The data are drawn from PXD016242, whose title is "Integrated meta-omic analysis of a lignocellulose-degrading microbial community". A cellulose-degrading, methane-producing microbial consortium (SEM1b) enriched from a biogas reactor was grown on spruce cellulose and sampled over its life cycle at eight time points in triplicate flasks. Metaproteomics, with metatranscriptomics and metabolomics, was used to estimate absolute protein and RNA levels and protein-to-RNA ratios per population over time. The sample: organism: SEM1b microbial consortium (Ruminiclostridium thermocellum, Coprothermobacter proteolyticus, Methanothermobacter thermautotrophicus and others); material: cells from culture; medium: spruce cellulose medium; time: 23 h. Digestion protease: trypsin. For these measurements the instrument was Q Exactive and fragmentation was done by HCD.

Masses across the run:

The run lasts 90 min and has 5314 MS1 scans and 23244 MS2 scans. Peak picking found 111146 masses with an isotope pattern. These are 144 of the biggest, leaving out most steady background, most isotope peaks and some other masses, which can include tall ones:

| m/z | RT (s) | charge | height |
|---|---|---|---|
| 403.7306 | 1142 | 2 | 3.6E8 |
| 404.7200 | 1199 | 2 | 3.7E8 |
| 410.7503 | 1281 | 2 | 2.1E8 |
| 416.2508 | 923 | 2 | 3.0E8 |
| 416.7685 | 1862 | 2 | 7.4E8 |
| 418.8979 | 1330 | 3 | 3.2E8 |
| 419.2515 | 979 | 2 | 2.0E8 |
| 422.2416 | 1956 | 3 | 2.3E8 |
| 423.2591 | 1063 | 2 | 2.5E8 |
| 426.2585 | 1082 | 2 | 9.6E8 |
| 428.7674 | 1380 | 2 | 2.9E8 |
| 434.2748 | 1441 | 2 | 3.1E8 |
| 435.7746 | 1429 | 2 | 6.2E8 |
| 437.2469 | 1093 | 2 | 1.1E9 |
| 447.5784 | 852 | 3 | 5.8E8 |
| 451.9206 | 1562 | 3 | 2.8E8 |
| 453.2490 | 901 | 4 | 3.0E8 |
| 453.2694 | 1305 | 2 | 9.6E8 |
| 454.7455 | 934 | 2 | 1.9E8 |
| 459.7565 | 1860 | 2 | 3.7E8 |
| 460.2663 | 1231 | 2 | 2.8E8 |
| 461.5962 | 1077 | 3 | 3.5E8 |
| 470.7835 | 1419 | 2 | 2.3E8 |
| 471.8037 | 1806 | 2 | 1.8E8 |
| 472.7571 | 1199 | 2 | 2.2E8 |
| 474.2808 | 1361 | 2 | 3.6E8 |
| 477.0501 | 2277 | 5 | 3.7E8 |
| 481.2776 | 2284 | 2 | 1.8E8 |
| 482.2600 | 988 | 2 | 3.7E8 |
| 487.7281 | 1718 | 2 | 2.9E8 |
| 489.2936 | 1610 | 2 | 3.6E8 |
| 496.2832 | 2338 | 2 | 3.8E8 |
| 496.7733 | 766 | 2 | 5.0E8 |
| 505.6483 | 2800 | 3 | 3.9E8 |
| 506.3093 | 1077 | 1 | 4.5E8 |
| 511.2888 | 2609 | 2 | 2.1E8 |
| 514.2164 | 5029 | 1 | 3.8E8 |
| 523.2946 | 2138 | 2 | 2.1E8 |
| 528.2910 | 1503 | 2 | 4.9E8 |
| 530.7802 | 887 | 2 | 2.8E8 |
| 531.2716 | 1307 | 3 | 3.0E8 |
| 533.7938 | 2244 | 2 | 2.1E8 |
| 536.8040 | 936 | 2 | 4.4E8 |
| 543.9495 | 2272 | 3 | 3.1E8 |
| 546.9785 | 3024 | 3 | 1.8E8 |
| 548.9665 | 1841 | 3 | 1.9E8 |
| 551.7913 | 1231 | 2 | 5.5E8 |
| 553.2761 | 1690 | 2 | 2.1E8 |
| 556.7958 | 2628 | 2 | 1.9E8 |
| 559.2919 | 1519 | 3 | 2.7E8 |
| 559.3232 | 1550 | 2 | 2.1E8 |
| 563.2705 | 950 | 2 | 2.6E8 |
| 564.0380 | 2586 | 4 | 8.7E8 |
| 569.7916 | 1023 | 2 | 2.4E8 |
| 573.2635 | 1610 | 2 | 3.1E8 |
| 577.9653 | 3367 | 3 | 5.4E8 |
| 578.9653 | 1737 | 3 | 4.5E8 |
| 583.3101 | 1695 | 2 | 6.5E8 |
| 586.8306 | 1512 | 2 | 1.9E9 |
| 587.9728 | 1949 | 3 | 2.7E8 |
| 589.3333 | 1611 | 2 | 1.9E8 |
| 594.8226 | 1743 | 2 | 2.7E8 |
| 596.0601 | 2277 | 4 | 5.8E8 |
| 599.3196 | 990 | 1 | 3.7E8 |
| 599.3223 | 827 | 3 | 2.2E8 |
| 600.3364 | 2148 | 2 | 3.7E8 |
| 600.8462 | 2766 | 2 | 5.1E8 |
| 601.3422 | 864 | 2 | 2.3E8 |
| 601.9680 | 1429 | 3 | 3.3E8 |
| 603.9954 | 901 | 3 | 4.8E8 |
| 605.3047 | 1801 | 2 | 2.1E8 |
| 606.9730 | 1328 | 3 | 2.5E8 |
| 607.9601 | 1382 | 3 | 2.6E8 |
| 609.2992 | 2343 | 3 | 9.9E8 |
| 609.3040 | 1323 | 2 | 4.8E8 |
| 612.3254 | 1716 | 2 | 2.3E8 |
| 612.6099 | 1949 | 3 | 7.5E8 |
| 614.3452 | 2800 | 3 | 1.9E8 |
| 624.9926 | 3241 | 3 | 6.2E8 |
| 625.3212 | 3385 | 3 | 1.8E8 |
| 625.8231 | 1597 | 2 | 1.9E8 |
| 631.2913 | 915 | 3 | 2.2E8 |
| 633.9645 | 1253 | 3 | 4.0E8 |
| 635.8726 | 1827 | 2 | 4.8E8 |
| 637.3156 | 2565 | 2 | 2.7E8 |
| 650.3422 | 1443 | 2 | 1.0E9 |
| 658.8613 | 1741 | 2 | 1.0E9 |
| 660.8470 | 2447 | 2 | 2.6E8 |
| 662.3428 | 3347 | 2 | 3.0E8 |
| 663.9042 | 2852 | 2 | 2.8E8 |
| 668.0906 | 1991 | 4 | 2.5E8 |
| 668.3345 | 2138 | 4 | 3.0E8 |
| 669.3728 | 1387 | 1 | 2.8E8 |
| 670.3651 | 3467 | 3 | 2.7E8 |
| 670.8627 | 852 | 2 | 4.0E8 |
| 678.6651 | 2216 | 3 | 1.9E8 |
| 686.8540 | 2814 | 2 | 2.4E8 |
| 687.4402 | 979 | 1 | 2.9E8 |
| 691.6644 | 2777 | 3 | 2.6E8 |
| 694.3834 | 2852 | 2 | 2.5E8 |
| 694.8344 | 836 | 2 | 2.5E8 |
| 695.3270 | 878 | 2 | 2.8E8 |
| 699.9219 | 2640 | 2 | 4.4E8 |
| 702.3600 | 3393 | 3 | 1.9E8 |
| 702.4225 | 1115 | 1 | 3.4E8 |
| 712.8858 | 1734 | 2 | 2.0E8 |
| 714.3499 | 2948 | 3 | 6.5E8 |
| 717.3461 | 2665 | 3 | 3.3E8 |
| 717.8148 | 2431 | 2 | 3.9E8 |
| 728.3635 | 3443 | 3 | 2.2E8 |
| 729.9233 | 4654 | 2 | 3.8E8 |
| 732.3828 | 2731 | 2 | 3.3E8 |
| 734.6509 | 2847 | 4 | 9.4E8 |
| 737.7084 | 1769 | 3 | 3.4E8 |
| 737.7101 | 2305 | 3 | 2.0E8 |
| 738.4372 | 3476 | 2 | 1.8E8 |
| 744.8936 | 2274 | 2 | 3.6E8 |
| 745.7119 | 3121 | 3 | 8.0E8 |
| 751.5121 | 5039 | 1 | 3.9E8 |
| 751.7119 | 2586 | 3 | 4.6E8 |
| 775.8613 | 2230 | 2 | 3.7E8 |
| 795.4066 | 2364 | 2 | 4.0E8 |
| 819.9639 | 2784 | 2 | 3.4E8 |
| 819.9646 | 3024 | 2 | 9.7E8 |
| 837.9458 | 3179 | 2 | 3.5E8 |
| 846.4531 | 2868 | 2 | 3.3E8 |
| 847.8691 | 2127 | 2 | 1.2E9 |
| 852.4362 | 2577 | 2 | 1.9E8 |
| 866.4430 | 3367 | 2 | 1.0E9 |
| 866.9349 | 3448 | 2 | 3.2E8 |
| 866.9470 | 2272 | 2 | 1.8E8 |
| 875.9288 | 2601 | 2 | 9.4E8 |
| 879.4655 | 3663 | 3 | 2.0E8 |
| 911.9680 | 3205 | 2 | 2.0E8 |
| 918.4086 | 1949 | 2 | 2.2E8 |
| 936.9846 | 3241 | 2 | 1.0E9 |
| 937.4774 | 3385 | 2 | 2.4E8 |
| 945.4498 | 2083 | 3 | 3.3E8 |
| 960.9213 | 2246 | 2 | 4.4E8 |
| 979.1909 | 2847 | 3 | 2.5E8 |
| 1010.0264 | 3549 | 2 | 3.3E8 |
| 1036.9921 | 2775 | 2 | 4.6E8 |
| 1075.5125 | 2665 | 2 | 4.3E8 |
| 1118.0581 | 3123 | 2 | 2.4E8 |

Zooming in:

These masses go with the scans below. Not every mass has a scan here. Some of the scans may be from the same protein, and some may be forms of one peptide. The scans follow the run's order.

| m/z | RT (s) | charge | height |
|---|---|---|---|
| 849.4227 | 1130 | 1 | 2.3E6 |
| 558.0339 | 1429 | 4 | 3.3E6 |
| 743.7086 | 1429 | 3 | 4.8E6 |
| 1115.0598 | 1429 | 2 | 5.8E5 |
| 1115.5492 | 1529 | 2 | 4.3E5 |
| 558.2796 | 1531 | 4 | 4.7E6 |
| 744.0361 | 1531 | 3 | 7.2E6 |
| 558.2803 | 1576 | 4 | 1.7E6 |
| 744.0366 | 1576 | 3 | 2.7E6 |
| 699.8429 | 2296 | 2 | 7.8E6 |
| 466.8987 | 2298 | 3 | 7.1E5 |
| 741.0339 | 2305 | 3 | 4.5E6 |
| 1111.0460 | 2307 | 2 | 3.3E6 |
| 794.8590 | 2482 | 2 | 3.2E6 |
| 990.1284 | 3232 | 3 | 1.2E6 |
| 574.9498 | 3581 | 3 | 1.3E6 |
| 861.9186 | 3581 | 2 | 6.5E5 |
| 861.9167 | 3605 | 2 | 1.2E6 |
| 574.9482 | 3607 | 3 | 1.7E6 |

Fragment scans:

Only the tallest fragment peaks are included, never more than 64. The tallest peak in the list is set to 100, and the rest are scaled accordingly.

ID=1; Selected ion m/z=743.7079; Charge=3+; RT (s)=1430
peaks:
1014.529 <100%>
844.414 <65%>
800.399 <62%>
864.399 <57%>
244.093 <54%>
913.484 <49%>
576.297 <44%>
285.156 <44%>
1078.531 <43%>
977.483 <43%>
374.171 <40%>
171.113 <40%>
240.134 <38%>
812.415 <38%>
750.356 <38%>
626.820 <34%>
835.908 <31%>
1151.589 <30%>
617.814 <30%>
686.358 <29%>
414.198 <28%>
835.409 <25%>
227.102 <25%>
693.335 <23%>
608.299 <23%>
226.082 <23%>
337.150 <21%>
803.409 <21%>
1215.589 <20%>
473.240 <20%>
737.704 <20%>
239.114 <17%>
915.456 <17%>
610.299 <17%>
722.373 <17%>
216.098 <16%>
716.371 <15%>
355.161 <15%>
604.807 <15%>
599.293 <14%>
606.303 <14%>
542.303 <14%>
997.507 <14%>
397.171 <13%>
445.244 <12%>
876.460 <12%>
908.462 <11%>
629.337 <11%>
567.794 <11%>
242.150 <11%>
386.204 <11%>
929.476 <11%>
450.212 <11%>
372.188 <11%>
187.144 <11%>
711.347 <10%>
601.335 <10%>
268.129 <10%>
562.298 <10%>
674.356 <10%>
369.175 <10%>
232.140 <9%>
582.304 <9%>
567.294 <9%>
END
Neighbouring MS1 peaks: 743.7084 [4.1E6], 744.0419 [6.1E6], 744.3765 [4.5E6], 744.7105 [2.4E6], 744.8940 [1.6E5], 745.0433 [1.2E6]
Peptide call: GLNEKPEFVHTLNGSGVAM(ox)GR
Probability: 0.99
Lower-ranked matches: none
Source protein: Serine--tRNA ligase (serS, A3DI04, Acetivibrio thermocellus)
Marked peaks: 232.140 is y2 +GR | 450.212 is y4 +AM(ox) | 606.303 is y6 +GV | 693.335 is y7 +S | 750.356 is y8 +G | 864.399 is y9 +N | 977.483 is y10 +L | 1078.531 is y11 +T | 1215.589 is y12 +H | 608.299 is y12 2+ | 844.414 is y16 2+ | 908.462 is y17 2+ +K | 171.113 is b2 +GL | 285.156 is b3 +N | 414.198 is b4 +E | 915.456 is b8 | 1014.529 is b9 +V | 1151.589 is b10 +H | 576.297 is b10 2+ | 626.820 is b11 2+ +T | 812.415 is b15 2+ | 542.303 is y6-CH4SO | 629.337 is y7-CH4SO | 686.358 is y8-CH4SO | 800.399 is y9-CH4SO | 913.484 is y10-CH4SO | 599.293 is y12-H2O 2+ | 835.409 is y16-H2O 2+ | 835.908 is y16-NH3 2+ | 876.460 is y17-CH4SO 2+ | 268.129 is b3-NH3 | 397.171 is b4-NH3 | 997.507 is b9-NH3 | 567.294 is b10-H2O 2+ | 617.814 is b11-H2O 2+ | 674.356 is b12-H2O 2+ | 803.409 is b15-H2O 2+ | 386.204 is a4 | 722.373 is precursor-CH4SO 3+ | 737.704 is precursor-H2O 3+ | 216.098 is int. NE-CO | 226.082 is int. NE-H2O | 227.102 is int. PE | 239.114 is int. HT | 244.093 is int. NE | 372.188 is int. NEK | 374.171 is int. PEF | 473.240 is int. PEFV | 610.299 is int. PEFVH | 711.347 is int. PEFVHT | 567.794 is b10-H2O 2+ isotope

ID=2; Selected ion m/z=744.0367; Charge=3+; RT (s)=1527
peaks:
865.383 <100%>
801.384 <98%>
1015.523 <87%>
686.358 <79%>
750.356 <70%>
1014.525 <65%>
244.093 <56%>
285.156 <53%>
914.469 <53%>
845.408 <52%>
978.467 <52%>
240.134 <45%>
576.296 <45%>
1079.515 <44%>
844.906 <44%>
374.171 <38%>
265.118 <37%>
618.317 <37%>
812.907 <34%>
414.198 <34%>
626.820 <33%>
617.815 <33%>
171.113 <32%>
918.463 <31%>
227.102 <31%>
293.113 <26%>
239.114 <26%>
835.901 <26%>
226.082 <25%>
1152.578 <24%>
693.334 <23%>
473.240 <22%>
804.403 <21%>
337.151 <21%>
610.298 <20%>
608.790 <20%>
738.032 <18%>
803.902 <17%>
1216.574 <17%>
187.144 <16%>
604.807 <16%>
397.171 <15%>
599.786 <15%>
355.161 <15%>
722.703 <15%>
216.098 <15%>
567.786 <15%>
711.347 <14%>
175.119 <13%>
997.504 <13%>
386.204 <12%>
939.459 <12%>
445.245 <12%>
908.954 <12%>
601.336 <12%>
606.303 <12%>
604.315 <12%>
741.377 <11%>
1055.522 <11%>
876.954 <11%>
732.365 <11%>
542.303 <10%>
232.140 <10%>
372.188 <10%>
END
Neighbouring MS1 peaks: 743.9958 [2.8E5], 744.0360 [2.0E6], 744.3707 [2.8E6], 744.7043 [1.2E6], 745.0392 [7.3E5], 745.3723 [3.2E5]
Against scan 1, this peptide measures about 0.99 Da heavier. Recurring here: scan 1's b4, b9, b10 2+, b11 2+, y2, y6, y7 and y8. Shifted by that mass, divided by the ion's charge: that scan's b15 2+ to 812.907, y9 to 865.383, y10 to 978.467, y11 to 1079.515, y12 to 1216.574.
Peptide call: GLNEKPEFVHTLN(deam)GSGVAM(ox)GR
Probability: 0.99
Lower-ranked matches: none
Source protein: Serine--tRNA ligase (serS, A3DI04, Acetivibrio thermocellus)
Marked peaks: 175.119 is y1 +R | 232.140 is y2 +G | 606.303 is y6 | 693.334 is y7 +S | 750.356 is y8 +G | 865.383 is y9 +N(deam) | 978.467 is y10 +L | 1079.515 is y11 +T | 1216.574 is y12 +H | 608.790 is y12 2+ | 844.906 is y16 2+ | 908.954 is y17 2+ +K | 171.113 is b2 +GL | 285.156 is b3 +N | 414.198 is b4 +E | 1014.525 is b9 | 576.296 is b10 2+ +H | 626.820 is b11 2+ +T | 812.907 is b15 2+ | 542.303 is y6-CH4SO | 686.358 is y8-CH4SO | 801.384 is y9-CH4SO | 914.469 is y10-CH4SO | 1015.523 is y11-CH4SO | 1152.578 is y12-CH4SO | 599.786 is y12-H2O 2+ | 835.901 is y16-H2O 2+ | 876.954 is y17-CH4SO 2+ | 397.171 is b4-NH3 | 997.504 is b9-NH3 | 567.786 is b10-NH3 2+ | 617.815 is b11-H2O 2+ | 732.365 is b13-NH3 2+ | 803.902 is b15-H2O 2+ | 386.204 is a4 | 722.703 is precursor-CH4SO 3+ | 738.032 is precursor-H2O 3+ | 216.098 is int. NE-CO | 226.082 is int. NE-H2O | 227.102 is int. PE | 239.114 is int. HT | 244.093 is int. NE | 372.188 is int. NEK | 374.171 is int. PEF | 473.240 is int. PEFV | 610.298 is int. PEFVH | 711.347 is int. PEFVHT | 618.317 is b11-H2O 2+ isotope | 804.403 is b15-H2O 2+ isotope | 845.408 is y16 2+ isotope

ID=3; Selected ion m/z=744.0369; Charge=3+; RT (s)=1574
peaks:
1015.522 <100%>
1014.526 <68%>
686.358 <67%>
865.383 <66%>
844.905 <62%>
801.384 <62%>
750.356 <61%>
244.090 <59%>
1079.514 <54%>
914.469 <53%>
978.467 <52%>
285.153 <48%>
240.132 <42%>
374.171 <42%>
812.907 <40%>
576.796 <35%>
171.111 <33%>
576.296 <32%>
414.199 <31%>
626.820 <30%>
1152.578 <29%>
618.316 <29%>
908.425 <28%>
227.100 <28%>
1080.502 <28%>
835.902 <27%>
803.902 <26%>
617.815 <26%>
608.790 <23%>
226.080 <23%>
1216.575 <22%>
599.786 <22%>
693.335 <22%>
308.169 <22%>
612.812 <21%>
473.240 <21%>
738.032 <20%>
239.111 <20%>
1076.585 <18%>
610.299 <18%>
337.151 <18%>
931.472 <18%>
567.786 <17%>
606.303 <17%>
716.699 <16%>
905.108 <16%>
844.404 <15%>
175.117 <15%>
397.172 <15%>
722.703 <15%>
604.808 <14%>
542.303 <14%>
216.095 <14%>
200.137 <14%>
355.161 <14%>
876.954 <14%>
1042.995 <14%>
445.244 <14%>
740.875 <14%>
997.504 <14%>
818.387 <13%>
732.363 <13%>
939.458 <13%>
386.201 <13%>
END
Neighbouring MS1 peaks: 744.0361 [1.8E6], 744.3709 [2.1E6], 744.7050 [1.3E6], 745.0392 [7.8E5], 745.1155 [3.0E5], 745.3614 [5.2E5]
Same precursor as scan 2. Recurring here: that scan's y7, y8, y9, y10, y11, y12, y12 2+ and y16 2+.
Peptide call: GLNEKPEFVHTLN(deam)GSGVAM(ox)GR
Probability: 0.99
Lower-ranked matches: none
Source protein: Serine--tRNA ligase (serS, A3DI04, Acetivibrio thermocellus)
Marked peaks: 175.117 is y1 +R | 606.303 is y6 | 693.335 is y7 +S | 750.356 is y8 +G | 865.383 is y9 +N(deam) | 978.467 is y10 +L | 1079.514 is y11 +T | 1216.575 is y12 +H | 608.790 is y12 2+ | 844.905 is y16 2+ | 171.111 is b2 +GL | 285.153 is b3 +N | 414.199 is b4 +E | 1014.526 is b9 | 576.296 is b10 2+ +H | 626.820 is b11 2+ +T | 740.875 is b13 2+ +LN(deam) | 812.907 is b15 2+ +GS | 542.303 is y6-CH4SO | 686.358 is y8-CH4SO | 801.384 is y9-CH4SO | 914.469 is y10-CH4SO | 1015.522 is y11-CH4SO | 1152.578 is y12-CH4SO | 599.786 is y12-H2O 2+ | 835.902 is y16-H2O 2+ | 397.172 is b4-NH3 | 997.504 is b9-NH3 | 567.786 is b10-NH3 2+ | 617.815 is b11-H2O 2+ | 732.363 is b13-NH3 2+ | 803.902 is b15-H2O 2+ | 386.201 is a4 | 722.703 is precursor-CH4SO 3+ | 738.032 is precursor-H2O 3+ | 374.171 is int. PEF | 473.240 is int. PEFV | 610.299 is int. PEFVH | 576.796 is b10 2+ isotope | 618.316 is b11-H2O 2+ isotope

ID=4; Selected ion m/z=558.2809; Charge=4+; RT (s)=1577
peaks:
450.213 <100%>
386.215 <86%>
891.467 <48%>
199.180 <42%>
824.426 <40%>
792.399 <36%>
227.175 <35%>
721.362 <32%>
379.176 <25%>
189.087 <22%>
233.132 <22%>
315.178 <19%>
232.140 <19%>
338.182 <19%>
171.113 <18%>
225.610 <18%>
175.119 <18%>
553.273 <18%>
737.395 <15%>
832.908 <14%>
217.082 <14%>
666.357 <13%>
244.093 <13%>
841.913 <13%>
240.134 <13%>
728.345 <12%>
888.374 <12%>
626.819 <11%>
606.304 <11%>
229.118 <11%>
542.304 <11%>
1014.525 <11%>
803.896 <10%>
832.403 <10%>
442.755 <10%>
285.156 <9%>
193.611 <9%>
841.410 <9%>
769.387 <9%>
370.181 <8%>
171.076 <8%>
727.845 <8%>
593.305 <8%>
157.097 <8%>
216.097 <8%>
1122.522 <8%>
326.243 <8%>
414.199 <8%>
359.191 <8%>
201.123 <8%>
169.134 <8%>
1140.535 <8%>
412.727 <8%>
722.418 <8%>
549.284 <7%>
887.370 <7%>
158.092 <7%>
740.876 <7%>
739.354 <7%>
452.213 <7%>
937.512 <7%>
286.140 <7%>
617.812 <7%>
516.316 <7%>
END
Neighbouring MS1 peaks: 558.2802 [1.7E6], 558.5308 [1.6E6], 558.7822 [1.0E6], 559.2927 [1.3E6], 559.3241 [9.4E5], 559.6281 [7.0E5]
Same neutral mass as scan 3, at another charge and at about the same time. Recurring here: that scan's b2, b3, b4, b9, b11 2+, b13 2+, y1 and y6.
Peptide call: GLNEKPEFVHTLN(deam)GSGVAM(ox)GR
Probability: 0.95
Lower-ranked matches: none
Source protein: Serine--tRNA ligase (serS, A3DI04, Acetivibrio thermocellus)
Marked peaks: 175.119 is y1 +R | 232.140 is y2 +G | 379.176 is y3 +M(ox) | 450.213 is y4 +A | 225.610 is y4 2+ | 549.284 is y5 +V | 606.304 is y6 +G | 171.113 is b2 +GL | 285.156 is b3 +N | 414.199 is b4 +E | 1014.525 is b9 | 626.819 is b11 2+ +HT | 740.876 is b13 2+ +LN(deam) | 769.387 is b14 2+ +G | 841.410 is b16 2+ +SG | 158.092 is y1-NH3 | 315.178 is y3-CH4SO | 386.215 is y4-CH4SO | 193.611 is y4-CH4SO 2+ | 542.304 is y6-CH4SO | 617.812 is b11-H2O 2+ | 803.896 is b15-H2O 2+ | 832.403 is b16-H2O 2+ | 286.140 is int. LN(deam)G | 338.182 is int. VHT | 832.908 is b16-H2O 2+ isotope | 841.913 is b16 2+ isotope

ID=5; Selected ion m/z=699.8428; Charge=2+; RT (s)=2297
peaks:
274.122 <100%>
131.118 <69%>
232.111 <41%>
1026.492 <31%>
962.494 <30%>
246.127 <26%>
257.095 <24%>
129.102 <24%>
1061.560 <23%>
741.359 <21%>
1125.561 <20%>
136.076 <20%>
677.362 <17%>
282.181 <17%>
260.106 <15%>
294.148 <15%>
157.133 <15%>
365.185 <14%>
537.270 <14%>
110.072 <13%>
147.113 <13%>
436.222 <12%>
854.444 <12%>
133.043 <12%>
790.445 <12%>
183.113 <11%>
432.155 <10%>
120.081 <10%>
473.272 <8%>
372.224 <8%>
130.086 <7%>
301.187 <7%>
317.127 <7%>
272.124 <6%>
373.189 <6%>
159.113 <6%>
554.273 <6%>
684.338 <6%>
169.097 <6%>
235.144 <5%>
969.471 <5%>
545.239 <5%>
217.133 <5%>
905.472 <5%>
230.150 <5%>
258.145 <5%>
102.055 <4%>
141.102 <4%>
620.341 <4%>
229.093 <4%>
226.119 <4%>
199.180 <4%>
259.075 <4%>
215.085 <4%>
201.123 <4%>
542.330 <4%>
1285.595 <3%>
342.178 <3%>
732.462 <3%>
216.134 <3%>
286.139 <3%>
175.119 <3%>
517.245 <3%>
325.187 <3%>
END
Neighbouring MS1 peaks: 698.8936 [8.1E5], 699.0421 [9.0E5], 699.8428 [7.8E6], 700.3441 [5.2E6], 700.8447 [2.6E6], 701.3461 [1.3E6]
Peptide call: IC(cam)VGDLGFTAAM(ox)K
Probability: 0.99
Lower-ranked matches: none
Source protein: Serine--tRNA ligase (serS, A3DI04, Acetivibrio thermocellus)
Marked peaks: 147.113 is y1 +K | 294.148 is y2 +M(ox) | 365.185 is y3 +A | 436.222 is y4 +A | 537.270 is y5 +T | 684.338 is y6 +F | 741.359 is y7 +G | 854.444 is y8 +L | 969.471 is y9 +D | 1026.492 is y10 +G | 1125.561 is y11 +V | 1285.595 is y12 +C(cam) | 274.122 is b2 +IC(cam) | 373.189 is b3 +V | 545.239 is b5 +GD | 129.102 is y1-H2O | 130.086 is y1-NH3 | 230.150 is y2-CH4SO | 301.187 is y3-CH4SO | 372.224 is y4-CH4SO | 473.272 is y5-CH4SO | 620.341 is y6-CH4SO | 677.362 is y7-CH4SO | 790.445 is y8-CH4SO | 905.472 is y9-CH4SO | 962.494 is y10-CH4SO | 1061.560 is y11-CH4SO | 554.273 is y11-H2O 2+ | 246.127 is a2 | 517.245 is a5 | 232.111 is int. C(cam)V-CO | 260.106 is int. C(cam)V | 272.124 is int. VGD | 286.139 is int. GDL | 317.127 is int. C(cam)VG | 432.155 is int. C(cam)VGD | 120.081 is imm(F) | 133.043 is imm(C(cam))

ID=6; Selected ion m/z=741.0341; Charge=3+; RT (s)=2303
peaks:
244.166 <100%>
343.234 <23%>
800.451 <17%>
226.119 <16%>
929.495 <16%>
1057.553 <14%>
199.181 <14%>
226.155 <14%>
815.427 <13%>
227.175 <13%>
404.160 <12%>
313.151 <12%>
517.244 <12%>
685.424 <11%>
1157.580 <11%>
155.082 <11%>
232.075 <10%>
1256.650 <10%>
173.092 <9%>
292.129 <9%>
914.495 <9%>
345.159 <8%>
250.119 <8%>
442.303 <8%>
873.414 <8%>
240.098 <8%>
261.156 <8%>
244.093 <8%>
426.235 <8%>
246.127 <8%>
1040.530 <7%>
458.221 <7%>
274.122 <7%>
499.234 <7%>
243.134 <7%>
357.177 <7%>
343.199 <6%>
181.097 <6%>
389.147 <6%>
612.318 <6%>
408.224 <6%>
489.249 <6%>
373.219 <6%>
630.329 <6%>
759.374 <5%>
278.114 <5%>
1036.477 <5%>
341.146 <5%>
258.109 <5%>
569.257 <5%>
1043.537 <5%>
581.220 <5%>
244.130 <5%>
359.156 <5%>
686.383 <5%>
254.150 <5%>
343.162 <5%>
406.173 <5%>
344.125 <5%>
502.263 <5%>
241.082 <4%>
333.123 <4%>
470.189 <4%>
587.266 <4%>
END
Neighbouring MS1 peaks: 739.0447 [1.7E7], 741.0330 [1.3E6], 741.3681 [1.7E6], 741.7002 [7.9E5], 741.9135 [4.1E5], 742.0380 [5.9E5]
Peptide call: ATAC(cam)ILENYQQEDGSVVVPK
Probability: 0.99
Lower-ranked matches: none
Source protein: Serine--tRNA ligase (serS, A3DI04, Acetivibrio thermocellus)
Marked peaks: 244.166 is y2 +PK | 343.234 is y3 +V | 442.303 is y4 +V | 685.424 is y7 +GSV | 800.451 is y8 +D | 929.495 is y9 +E | 1057.553 is y10 +Q | 173.092 is b2 +AT | 244.130 is b3 +A | 404.160 is b4 +C(cam) | 517.244 is b5 +I | 630.329 is b6 +L | 759.374 is b7 +E | 873.414 is b8 +N | 1036.477 is b9 +Y | 226.155 is y2-H2O | 1040.530 is y10-NH3 | 155.082 is b2-H2O | 226.119 is b3-H2O | 499.234 is b5-H2O | 612.318 is b6-H2O | 489.249 is a5 | 199.181 is int. IL-CO | 227.175 is int. IL | 232.075 is int. AC(cam) | 240.098 is int. QE-H2O | 243.134 is int. LE | 244.093 is int. EN | 246.127 is int. C(cam)I-CO | 250.119 is int. NY-CO | 258.109 is int. QE | 274.122 is int. C(cam)I | 278.114 is int. NY | 292.129 is int. YQ | 333.123 is int. TAC(cam) | 343.199 is int. GSVV | 345.159 is int. AC(cam)I | 357.177 is int. LEN | 359.156 is int. DGSV | 406.173 is int. NYQ

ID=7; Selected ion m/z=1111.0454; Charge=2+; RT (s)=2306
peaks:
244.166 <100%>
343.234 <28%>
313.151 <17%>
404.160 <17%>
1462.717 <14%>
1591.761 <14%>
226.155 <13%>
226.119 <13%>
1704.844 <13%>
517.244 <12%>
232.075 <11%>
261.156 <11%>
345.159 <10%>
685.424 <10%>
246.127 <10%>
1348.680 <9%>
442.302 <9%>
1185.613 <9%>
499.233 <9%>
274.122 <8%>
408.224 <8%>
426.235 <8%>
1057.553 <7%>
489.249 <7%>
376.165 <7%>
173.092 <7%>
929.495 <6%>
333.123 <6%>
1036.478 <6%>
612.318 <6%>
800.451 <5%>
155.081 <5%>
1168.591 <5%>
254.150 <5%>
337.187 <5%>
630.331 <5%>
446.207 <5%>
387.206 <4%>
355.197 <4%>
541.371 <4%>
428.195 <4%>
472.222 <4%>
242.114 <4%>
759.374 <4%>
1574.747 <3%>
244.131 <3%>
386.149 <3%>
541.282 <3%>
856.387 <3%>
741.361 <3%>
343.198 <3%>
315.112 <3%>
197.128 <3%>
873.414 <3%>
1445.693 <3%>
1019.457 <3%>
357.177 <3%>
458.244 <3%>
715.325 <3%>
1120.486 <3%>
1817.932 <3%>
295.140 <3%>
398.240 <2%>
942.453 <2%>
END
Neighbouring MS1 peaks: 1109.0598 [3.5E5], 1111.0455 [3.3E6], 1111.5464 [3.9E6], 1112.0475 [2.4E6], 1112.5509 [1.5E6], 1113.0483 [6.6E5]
The same neutral mass as scan 6, in a different charge state and at about the same time. Recurring here: scan 6's b9, y2, y3, y4, y7, y8, y9 and y10.
Peptide call: ATAC(cam)ILENYQQEDGSVVVPK
Probability: 0.99
Lower-ranked matches: none
Source protein: Serine--tRNA ligase (serS, A3DI04, Acetivibrio thermocellus)
Marked peaks: 244.166 is y2 +PK | 343.234 is y3 +V | 442.302 is y4 +V | 541.371 is y5 +V | 685.424 is y7 +GS | 800.451 is y8 +D | 929.495 is y9 +E | 1057.553 is y10 +Q | 1185.613 is y11 +Q | 1348.680 is y12 +Y | 1462.717 is y13 +N | 1591.761 is y14 +E | 1704.844 is y15 +L | 1817.932 is y16 +I | 173.092 is b2 +AT | 244.131 is b3 +A | 404.160 is b4 +C(cam) | 517.244 is b5 +I | 630.331 is b6 +L | 759.374 is b7 +E | 873.414 is b8 +N | 1036.478 is b9 +Y | 226.155 is y2-H2O | 1168.591 is y11-NH3 | 1445.693 is y13-NH3 | 1574.747 is y14-NH3 | 155.081 is b2-H2O | 226.119 is b3-H2O | 386.149 is b4-H2O | 499.233 is b5-H2O | 612.318 is b6-H2O | 741.361 is b7-H2O | 856.387 is b8-NH3 | 1019.457 is b9-NH3 | 376.165 is a4 | 489.249 is a5 | 197.128 is int. VP | 232.075 is int. AC(cam) | 246.127 is int. C(cam)I-CO | 274.122 is int. C(cam)I | 315.112 is int. TAC(cam)-H2O | 333.123 is int. TAC(cam) | 343.198 is int. GSVV | 345.159 is int. AC(cam)I | 357.177 is int. LEN | 387.206 is int. C(cam)IL | 446.207 is int. TAC(cam)I | 458.244 is int. AC(cam)IL

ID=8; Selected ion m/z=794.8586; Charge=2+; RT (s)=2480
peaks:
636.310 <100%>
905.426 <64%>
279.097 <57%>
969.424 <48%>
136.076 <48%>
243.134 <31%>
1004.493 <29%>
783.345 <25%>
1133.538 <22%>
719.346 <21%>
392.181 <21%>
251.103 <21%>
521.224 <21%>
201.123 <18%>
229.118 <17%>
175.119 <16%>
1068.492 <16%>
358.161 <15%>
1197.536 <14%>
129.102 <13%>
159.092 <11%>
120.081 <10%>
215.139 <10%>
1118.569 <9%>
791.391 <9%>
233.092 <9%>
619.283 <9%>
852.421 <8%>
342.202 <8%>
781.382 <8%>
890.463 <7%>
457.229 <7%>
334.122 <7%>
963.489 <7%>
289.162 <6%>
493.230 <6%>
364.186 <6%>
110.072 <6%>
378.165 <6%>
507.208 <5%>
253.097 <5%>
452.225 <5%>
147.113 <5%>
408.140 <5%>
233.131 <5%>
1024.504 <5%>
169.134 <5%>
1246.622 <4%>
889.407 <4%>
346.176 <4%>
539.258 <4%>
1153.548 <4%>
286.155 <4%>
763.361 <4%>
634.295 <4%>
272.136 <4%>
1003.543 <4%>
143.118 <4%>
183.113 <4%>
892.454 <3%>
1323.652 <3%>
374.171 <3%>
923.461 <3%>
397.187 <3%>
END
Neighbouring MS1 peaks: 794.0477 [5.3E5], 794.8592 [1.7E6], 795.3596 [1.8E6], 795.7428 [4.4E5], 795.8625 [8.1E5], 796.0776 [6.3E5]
Peptide call: YDIEVWM(ox)PSYNR
Probability: 0.99
Lower-ranked matches: none
Source protein: Serine--tRNA ligase (serS, A3DI04, Acetivibrio thermocellus)
Marked peaks: 175.119 is y1 +R | 289.162 is y2 +N | 452.225 is y3 +Y | 539.258 is y4 +S | 636.310 is y5 +P | 783.345 is y6 +M(ox) | 969.424 is y7 +W | 1068.492 is y8 +V | 1197.536 is y9 +E | 279.097 is b2 +YD | 392.181 is b3 +I | 521.224 is b4 +E | 272.136 is y2-NH3 | 619.283 is y5-NH3 | 719.346 is y6-CH4SO | 905.426 is y7-CH4SO | 1004.493 is y8-CH4SO | 1133.538 is y9-CH4SO | 1246.622 is y10-CH4SO | 374.171 is b3-H2O | 889.407 is b7-CH4SO | 251.103 is a2 | 364.186 is a3 | 493.230 is a4 | 201.123 is int. DI-CO | 215.139 is int. IE-CO | 229.118 is int. DI | 243.134 is int. IE | 286.155 is int. VW | 334.122 is int. WM(ox) | 342.202 is int. IEV | 358.161 is int. DIE | 457.229 is int. DIEV | 136.076 is imm(Y) | 159.092 is imm(W)

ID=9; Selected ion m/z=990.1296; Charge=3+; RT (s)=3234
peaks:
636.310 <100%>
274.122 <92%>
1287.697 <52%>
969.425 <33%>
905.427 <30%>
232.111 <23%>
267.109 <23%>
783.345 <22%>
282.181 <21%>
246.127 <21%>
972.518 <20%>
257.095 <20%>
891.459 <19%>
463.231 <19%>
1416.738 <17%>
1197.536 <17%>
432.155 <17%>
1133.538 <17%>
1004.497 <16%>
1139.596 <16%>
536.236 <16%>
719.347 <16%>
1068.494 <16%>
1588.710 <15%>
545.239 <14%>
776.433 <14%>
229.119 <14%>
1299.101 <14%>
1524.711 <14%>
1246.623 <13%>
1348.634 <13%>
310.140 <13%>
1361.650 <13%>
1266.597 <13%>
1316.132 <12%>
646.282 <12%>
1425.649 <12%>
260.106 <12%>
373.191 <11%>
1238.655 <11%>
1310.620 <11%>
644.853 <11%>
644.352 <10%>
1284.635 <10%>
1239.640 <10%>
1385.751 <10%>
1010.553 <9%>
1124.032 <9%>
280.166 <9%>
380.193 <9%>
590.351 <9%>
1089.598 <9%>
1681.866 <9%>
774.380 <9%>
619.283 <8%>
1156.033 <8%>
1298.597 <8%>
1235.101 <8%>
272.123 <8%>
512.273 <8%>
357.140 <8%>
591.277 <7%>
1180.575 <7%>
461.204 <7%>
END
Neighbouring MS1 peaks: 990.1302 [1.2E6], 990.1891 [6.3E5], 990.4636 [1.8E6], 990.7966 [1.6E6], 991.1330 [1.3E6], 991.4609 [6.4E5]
Against scan 8, the neutral mass is about 1379.66 Da heavier. The peaks in common include scan 8's y5, y6, y7, y8 and y9.
Peptide call: IC(cam)VGDLGFTAAM(ox)KYDIEVWM(ox)PSYNR
Probability: 0.99
Lower-ranked matches: none
Source protein: Serine--tRNA ligase (serS, A3DI04, Acetivibrio thermocellus)
Marked peaks: 636.310 is y5 | 783.345 is y6 +M(ox) | 969.425 is y7 +W | 1068.494 is y8 +V | 1197.536 is y9 +E | 1310.620 is y10 +I | 1425.649 is y11 +D | 1588.710 is y12 +Y | 1156.033 is y19 2+ | 1298.597 is y22 2+ +GDL | 274.122 is b2 +IC(cam) | 373.191 is b3 +V | 545.239 is b5 +GD | 619.283 is y5-NH3 | 719.347 is y6-CH4SO | 905.427 is y7-CH4SO | 1004.497 is y8-CH4SO | 1133.538 is y9-CH4SO | 1246.623 is y10-CH4SO | 1361.650 is y11-CH4SO | 1524.711 is y12-CH4SO | 1124.032 is y19-CH4SO 2+ | 1266.597 is y22-CH4SO 2+ | 246.127 is a2 | 272.123 is int. VGD | 432.155 is int. C(cam)VGD | 1299.101 is y22 2+ isotope

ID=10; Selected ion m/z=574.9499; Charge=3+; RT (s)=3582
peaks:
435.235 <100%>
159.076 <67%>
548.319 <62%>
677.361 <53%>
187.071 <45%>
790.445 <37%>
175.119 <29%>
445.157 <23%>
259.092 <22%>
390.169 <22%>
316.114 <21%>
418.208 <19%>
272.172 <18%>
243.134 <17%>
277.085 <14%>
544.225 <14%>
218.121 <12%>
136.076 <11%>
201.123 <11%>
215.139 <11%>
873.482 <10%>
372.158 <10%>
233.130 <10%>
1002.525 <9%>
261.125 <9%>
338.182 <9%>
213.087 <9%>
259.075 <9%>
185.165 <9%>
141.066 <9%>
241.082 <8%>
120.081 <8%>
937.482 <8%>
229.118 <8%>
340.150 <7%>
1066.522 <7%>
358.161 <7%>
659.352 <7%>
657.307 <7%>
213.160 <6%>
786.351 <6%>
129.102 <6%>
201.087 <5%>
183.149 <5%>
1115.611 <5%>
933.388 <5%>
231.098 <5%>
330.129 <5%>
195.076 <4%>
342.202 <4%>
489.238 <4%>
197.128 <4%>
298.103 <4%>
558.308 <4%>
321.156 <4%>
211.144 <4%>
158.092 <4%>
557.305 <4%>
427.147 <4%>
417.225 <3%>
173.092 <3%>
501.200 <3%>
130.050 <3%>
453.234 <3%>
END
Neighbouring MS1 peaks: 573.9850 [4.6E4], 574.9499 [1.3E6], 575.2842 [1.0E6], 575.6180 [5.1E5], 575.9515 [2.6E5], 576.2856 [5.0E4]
Peptide call: DAEEVLQ(deam)M(ox)LEIPYR
Probability: 0.99
Lower-ranked matches: none
Source protein: Serine--tRNA ligase (serS, A3DI04, Acetivibrio thermocellus)
Marked peaks: 175.119 is y1 +R | 338.182 is y2 +Y | 435.235 is y3 +P | 218.121 is y3 2+ | 548.319 is y4 +I | 677.361 is y5 +E | 790.445 is y6 +L | 937.482 is y7 +M(ox) | 1066.522 is y8 +Q(deam) | 187.071 is b2 +DA | 316.114 is b3 +E | 445.157 is b4 +E | 544.225 is b5 +V | 657.307 is b6 +L | 786.351 is b7 +Q(deam) | 933.388 is b8 +M(ox) | 158.092 is y1-NH3 | 321.156 is y2-NH3 | 417.225 is y3-H2O | 418.208 is y3-NH3 | 659.352 is y5-H2O | 873.482 is y7-CH4SO | 1002.525 is y8-CH4SO | 1115.611 is y9-CH4SO | 298.103 is b3-H2O | 427.147 is b4-H2O | 159.076 is a2 | 173.092 is int. AE-CO | 183.149 is int. IP-CO | 185.165 is int. VL-CO | 201.087 is int. AE | 201.123 is int. EV-CO | 211.144 is int. IP | 213.160 is int. VL | 215.139 is int. LQ(deam)-CO | 229.118 is int. EV | 231.098 is int. EE-CO | 233.130 is int. M(ox)L-CO | 241.082 is int. EE-H2O | 243.134 is int. LQ(deam) | 259.092 is int. EE | 261.125 is int. M(ox)L | 277.085 is int. Q(deam)M(ox) | 330.129 is int. AEE | 340.150 is int. EEV-H2O | 342.202 is int. EVL | 358.161 is int. EEV | 390.169 is int. LQ(deam)M(ox) | 489.238 is int. VLQ(deam)M(ox) | 136.076 is imm(Y)

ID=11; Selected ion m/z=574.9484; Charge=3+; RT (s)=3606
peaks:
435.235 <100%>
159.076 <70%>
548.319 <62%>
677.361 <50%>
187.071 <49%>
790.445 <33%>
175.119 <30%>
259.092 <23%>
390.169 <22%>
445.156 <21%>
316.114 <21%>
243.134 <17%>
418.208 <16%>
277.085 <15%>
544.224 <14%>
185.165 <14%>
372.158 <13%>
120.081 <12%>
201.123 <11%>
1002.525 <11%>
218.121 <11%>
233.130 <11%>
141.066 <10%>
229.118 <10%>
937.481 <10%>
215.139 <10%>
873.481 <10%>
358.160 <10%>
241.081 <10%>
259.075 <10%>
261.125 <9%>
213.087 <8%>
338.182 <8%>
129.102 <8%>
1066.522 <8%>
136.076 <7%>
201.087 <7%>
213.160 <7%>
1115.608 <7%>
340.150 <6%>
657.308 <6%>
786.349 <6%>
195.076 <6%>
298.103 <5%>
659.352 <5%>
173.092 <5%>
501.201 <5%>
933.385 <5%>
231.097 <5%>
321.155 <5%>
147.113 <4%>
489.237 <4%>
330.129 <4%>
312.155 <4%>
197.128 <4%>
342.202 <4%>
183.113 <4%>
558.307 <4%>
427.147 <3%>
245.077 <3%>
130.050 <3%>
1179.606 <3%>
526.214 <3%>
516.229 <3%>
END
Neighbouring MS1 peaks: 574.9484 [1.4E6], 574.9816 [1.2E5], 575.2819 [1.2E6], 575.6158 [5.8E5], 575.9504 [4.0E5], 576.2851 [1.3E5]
The same precursor as scan 10 and at about the same time. Shared peaks include that scan's y2, y3, y3 2+, y4, y5, y6, y7 and y8.
Peptide call: DAEEVLQ(deam)M(ox)LEIPYR
Probability: 0.99
Lower-ranked matches: none
Source protein: Serine--tRNA ligase (serS, A3DI04, Acetivibrio thermocellus)
Marked peaks: 175.119 is y1 +R | 338.182 is y2 +Y | 435.235 is y3 +P | 218.121 is y3 2+ | 548.319 is y4 +I | 677.361 is y5 +E | 790.445 is y6 +L | 937.481 is y7 +M(ox) | 1066.522 is y8 +Q(deam) | 1179.606 is y9 +L | 187.071 is b2 +DA | 316.114 is b3 +E | 445.156 is b4 +E | 544.224 is b5 +V | 657.308 is b6 +L | 786.349 is b7 +Q(deam) | 933.385 is b8 +M(ox) | 321.155 is y2-NH3 | 418.208 is y3-NH3 | 659.352 is y5-H2O | 873.481 is y7-CH4SO | 1002.525 is y8-CH4SO | 1115.608 is y9-CH4SO | 298.103 is b3-H2O | 427.147 is b4-H2O | 526.214 is b5-H2O | 159.076 is a2 | 516.229 is a5 | 173.092 is int. AE-CO | 185.165 is int. VL-CO | 201.087 is int. AE | 201.123 is int. EV-CO | 213.160 is int. VL | 215.139 is int. LQ(deam)-CO | 229.118 is int. EV | 231.097 is int. EE-CO | 233.130 is int. M(ox)L-CO | 241.081 is int. EE-H2O | 243.134 is int. LQ(deam) | 259.092 is int. EE | 261.125 is int. M(ox)L | 277.085 is int. Q(deam)M(ox) | 330.129 is int. AEE | 340.150 is int. EEV-H2O | 342.202 is int. EVL | 358.160 is int. EEV | 390.169 is int. LQ(deam)M(ox) | 489.237 is int. VLQ(deam)M(ox) | 136.076 is imm(Y)

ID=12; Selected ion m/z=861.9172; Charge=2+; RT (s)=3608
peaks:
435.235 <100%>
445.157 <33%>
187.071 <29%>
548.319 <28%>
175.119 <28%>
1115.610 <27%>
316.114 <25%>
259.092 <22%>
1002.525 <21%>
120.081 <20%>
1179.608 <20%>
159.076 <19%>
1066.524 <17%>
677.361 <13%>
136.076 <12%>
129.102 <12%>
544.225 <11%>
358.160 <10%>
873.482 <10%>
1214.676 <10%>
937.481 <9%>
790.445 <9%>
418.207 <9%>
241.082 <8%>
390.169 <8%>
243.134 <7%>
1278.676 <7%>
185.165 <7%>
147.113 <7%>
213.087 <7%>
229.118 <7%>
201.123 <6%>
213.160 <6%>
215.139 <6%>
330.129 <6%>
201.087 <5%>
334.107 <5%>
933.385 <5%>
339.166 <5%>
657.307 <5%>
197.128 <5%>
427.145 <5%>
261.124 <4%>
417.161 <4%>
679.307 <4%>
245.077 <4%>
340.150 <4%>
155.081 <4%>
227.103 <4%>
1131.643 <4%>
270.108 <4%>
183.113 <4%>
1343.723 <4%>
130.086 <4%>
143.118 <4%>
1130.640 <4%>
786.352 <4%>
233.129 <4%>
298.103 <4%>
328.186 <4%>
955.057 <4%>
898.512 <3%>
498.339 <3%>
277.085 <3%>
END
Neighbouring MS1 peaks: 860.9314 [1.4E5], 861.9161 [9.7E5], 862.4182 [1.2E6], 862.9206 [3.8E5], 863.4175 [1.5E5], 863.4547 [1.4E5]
Same neutral mass as scan 11, in a different charge state and at about the same time. The peaks in common include scan 11's y1, y3, y4, y5, y6, y7, y8 and y9.
Peptide call: DAEEVLQ(deam)M(ox)LEIPYR
Probability: 0.99
Lower-ranked matches: none
Source protein: Serine--tRNA ligase (serS, A3DI04, Acetivibrio thermocellus)
Marked peaks: 175.119 is y1 +R | 435.235 is y3 +PY | 548.319 is y4 +I | 677.361 is y5 +E | 790.445 is y6 +L | 937.481 is y7 +M(ox) | 1066.524 is y8 +Q(deam) | 1179.608 is y9 +L | 1278.676 is y10 +V | 187.071 is b2 +DA | 316.114 is b3 +E | 445.157 is b4 +E | 544.225 is b5 +V | 657.307 is b6 +L | 786.352 is b7 +Q(deam) | 933.385 is b8 +M(ox) | 418.207 is y3-NH3 | 873.482 is y7-CH4SO | 1002.525 is y8-CH4SO | 1115.610 is y9-CH4SO | 1214.676 is y10-CH4SO | 1343.723 is y11-CH4SO | 298.103 is b3-H2O | 427.145 is b4-H2O | 159.076 is a2 | 417.161 is a4 | 185.165 is int. VL-CO | 201.087 is int. AE | 201.123 is int. EV-CO | 213.160 is int. VL | 215.139 is int. LQ(deam)-CO | 229.118 is int. EV | 241.082 is int. EE-H2O | 243.134 is int. LQ(deam) | 259.092 is int. EE | 261.124 is int. M(ox)L | 277.085 is int. Q(deam)M(ox) | 330.129 is int. AEE | 340.150 is int. EEV-H2O | 358.160 is int. EEV | 390.169 is int. LQ(deam)M(ox) | 136.076 is imm(Y)

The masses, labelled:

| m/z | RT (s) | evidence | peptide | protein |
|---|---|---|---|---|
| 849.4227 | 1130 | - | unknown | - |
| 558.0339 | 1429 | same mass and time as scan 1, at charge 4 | GLNEKPEFVHTLNGSGVAM(ox)GR | serS |
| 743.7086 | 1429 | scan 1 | GLNEKPEFVHTLNGSGVAM(ox)GR | serS |
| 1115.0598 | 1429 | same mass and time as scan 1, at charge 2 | GLNEKPEFVHTLNGSGVAM(ox)GR | serS |
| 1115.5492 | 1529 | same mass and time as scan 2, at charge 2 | GLNEKPEFVHTLN(deam)GSGVAM(ox)GR | serS |
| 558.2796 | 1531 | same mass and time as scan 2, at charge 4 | GLNEKPEFVHTLN(deam)GSGVAM(ox)GR | serS |
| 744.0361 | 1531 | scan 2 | GLNEKPEFVHTLN(deam)GSGVAM(ox)GR | serS |
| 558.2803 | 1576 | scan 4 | GLNEKPEFVHTLN(deam)GSGVAM(ox)GR | serS |
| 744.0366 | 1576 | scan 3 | GLNEKPEFVHTLN(deam)GSGVAM(ox)GR | serS |
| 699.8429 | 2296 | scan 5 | IC(cam)VGDLGFTAAM(ox)K | serS |
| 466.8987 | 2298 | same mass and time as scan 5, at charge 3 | IC(cam)VGDLGFTAAM(ox)K | serS |
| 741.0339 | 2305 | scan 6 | ATAC(cam)ILENYQQEDGSVVVPK | serS |
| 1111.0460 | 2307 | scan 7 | ATAC(cam)ILENYQQEDGSVVVPK | serS |
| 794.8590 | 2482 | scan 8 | YDIEVWM(ox)PSYNR | serS |
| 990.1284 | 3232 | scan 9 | IC(cam)VGDLGFTAAM(ox)KYDIEVWM(ox)PSYNR | serS |
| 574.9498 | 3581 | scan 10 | DAEEVLQ(deam)M(ox)LEIPYR | serS |
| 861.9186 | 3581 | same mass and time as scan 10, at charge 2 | DAEEVLQ(deam)M(ox)LEIPYR | serS |
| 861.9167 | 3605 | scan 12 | DAEEVLQ(deam)M(ox)LEIPYR | serS |
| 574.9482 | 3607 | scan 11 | DAEEVLQ(deam)M(ox)LEIPYR | serS |

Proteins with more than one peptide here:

- Scans 1, 2, 3, 4, 5, 6, 7, 8, 9, 10, 11 and 12: 6 peptides of Serine--tRNA ligase (serS, A3DI04, Acetivibrio thermocellus). These scans cover residues 304-317, 321-345 and 370-410 of its 423 residues.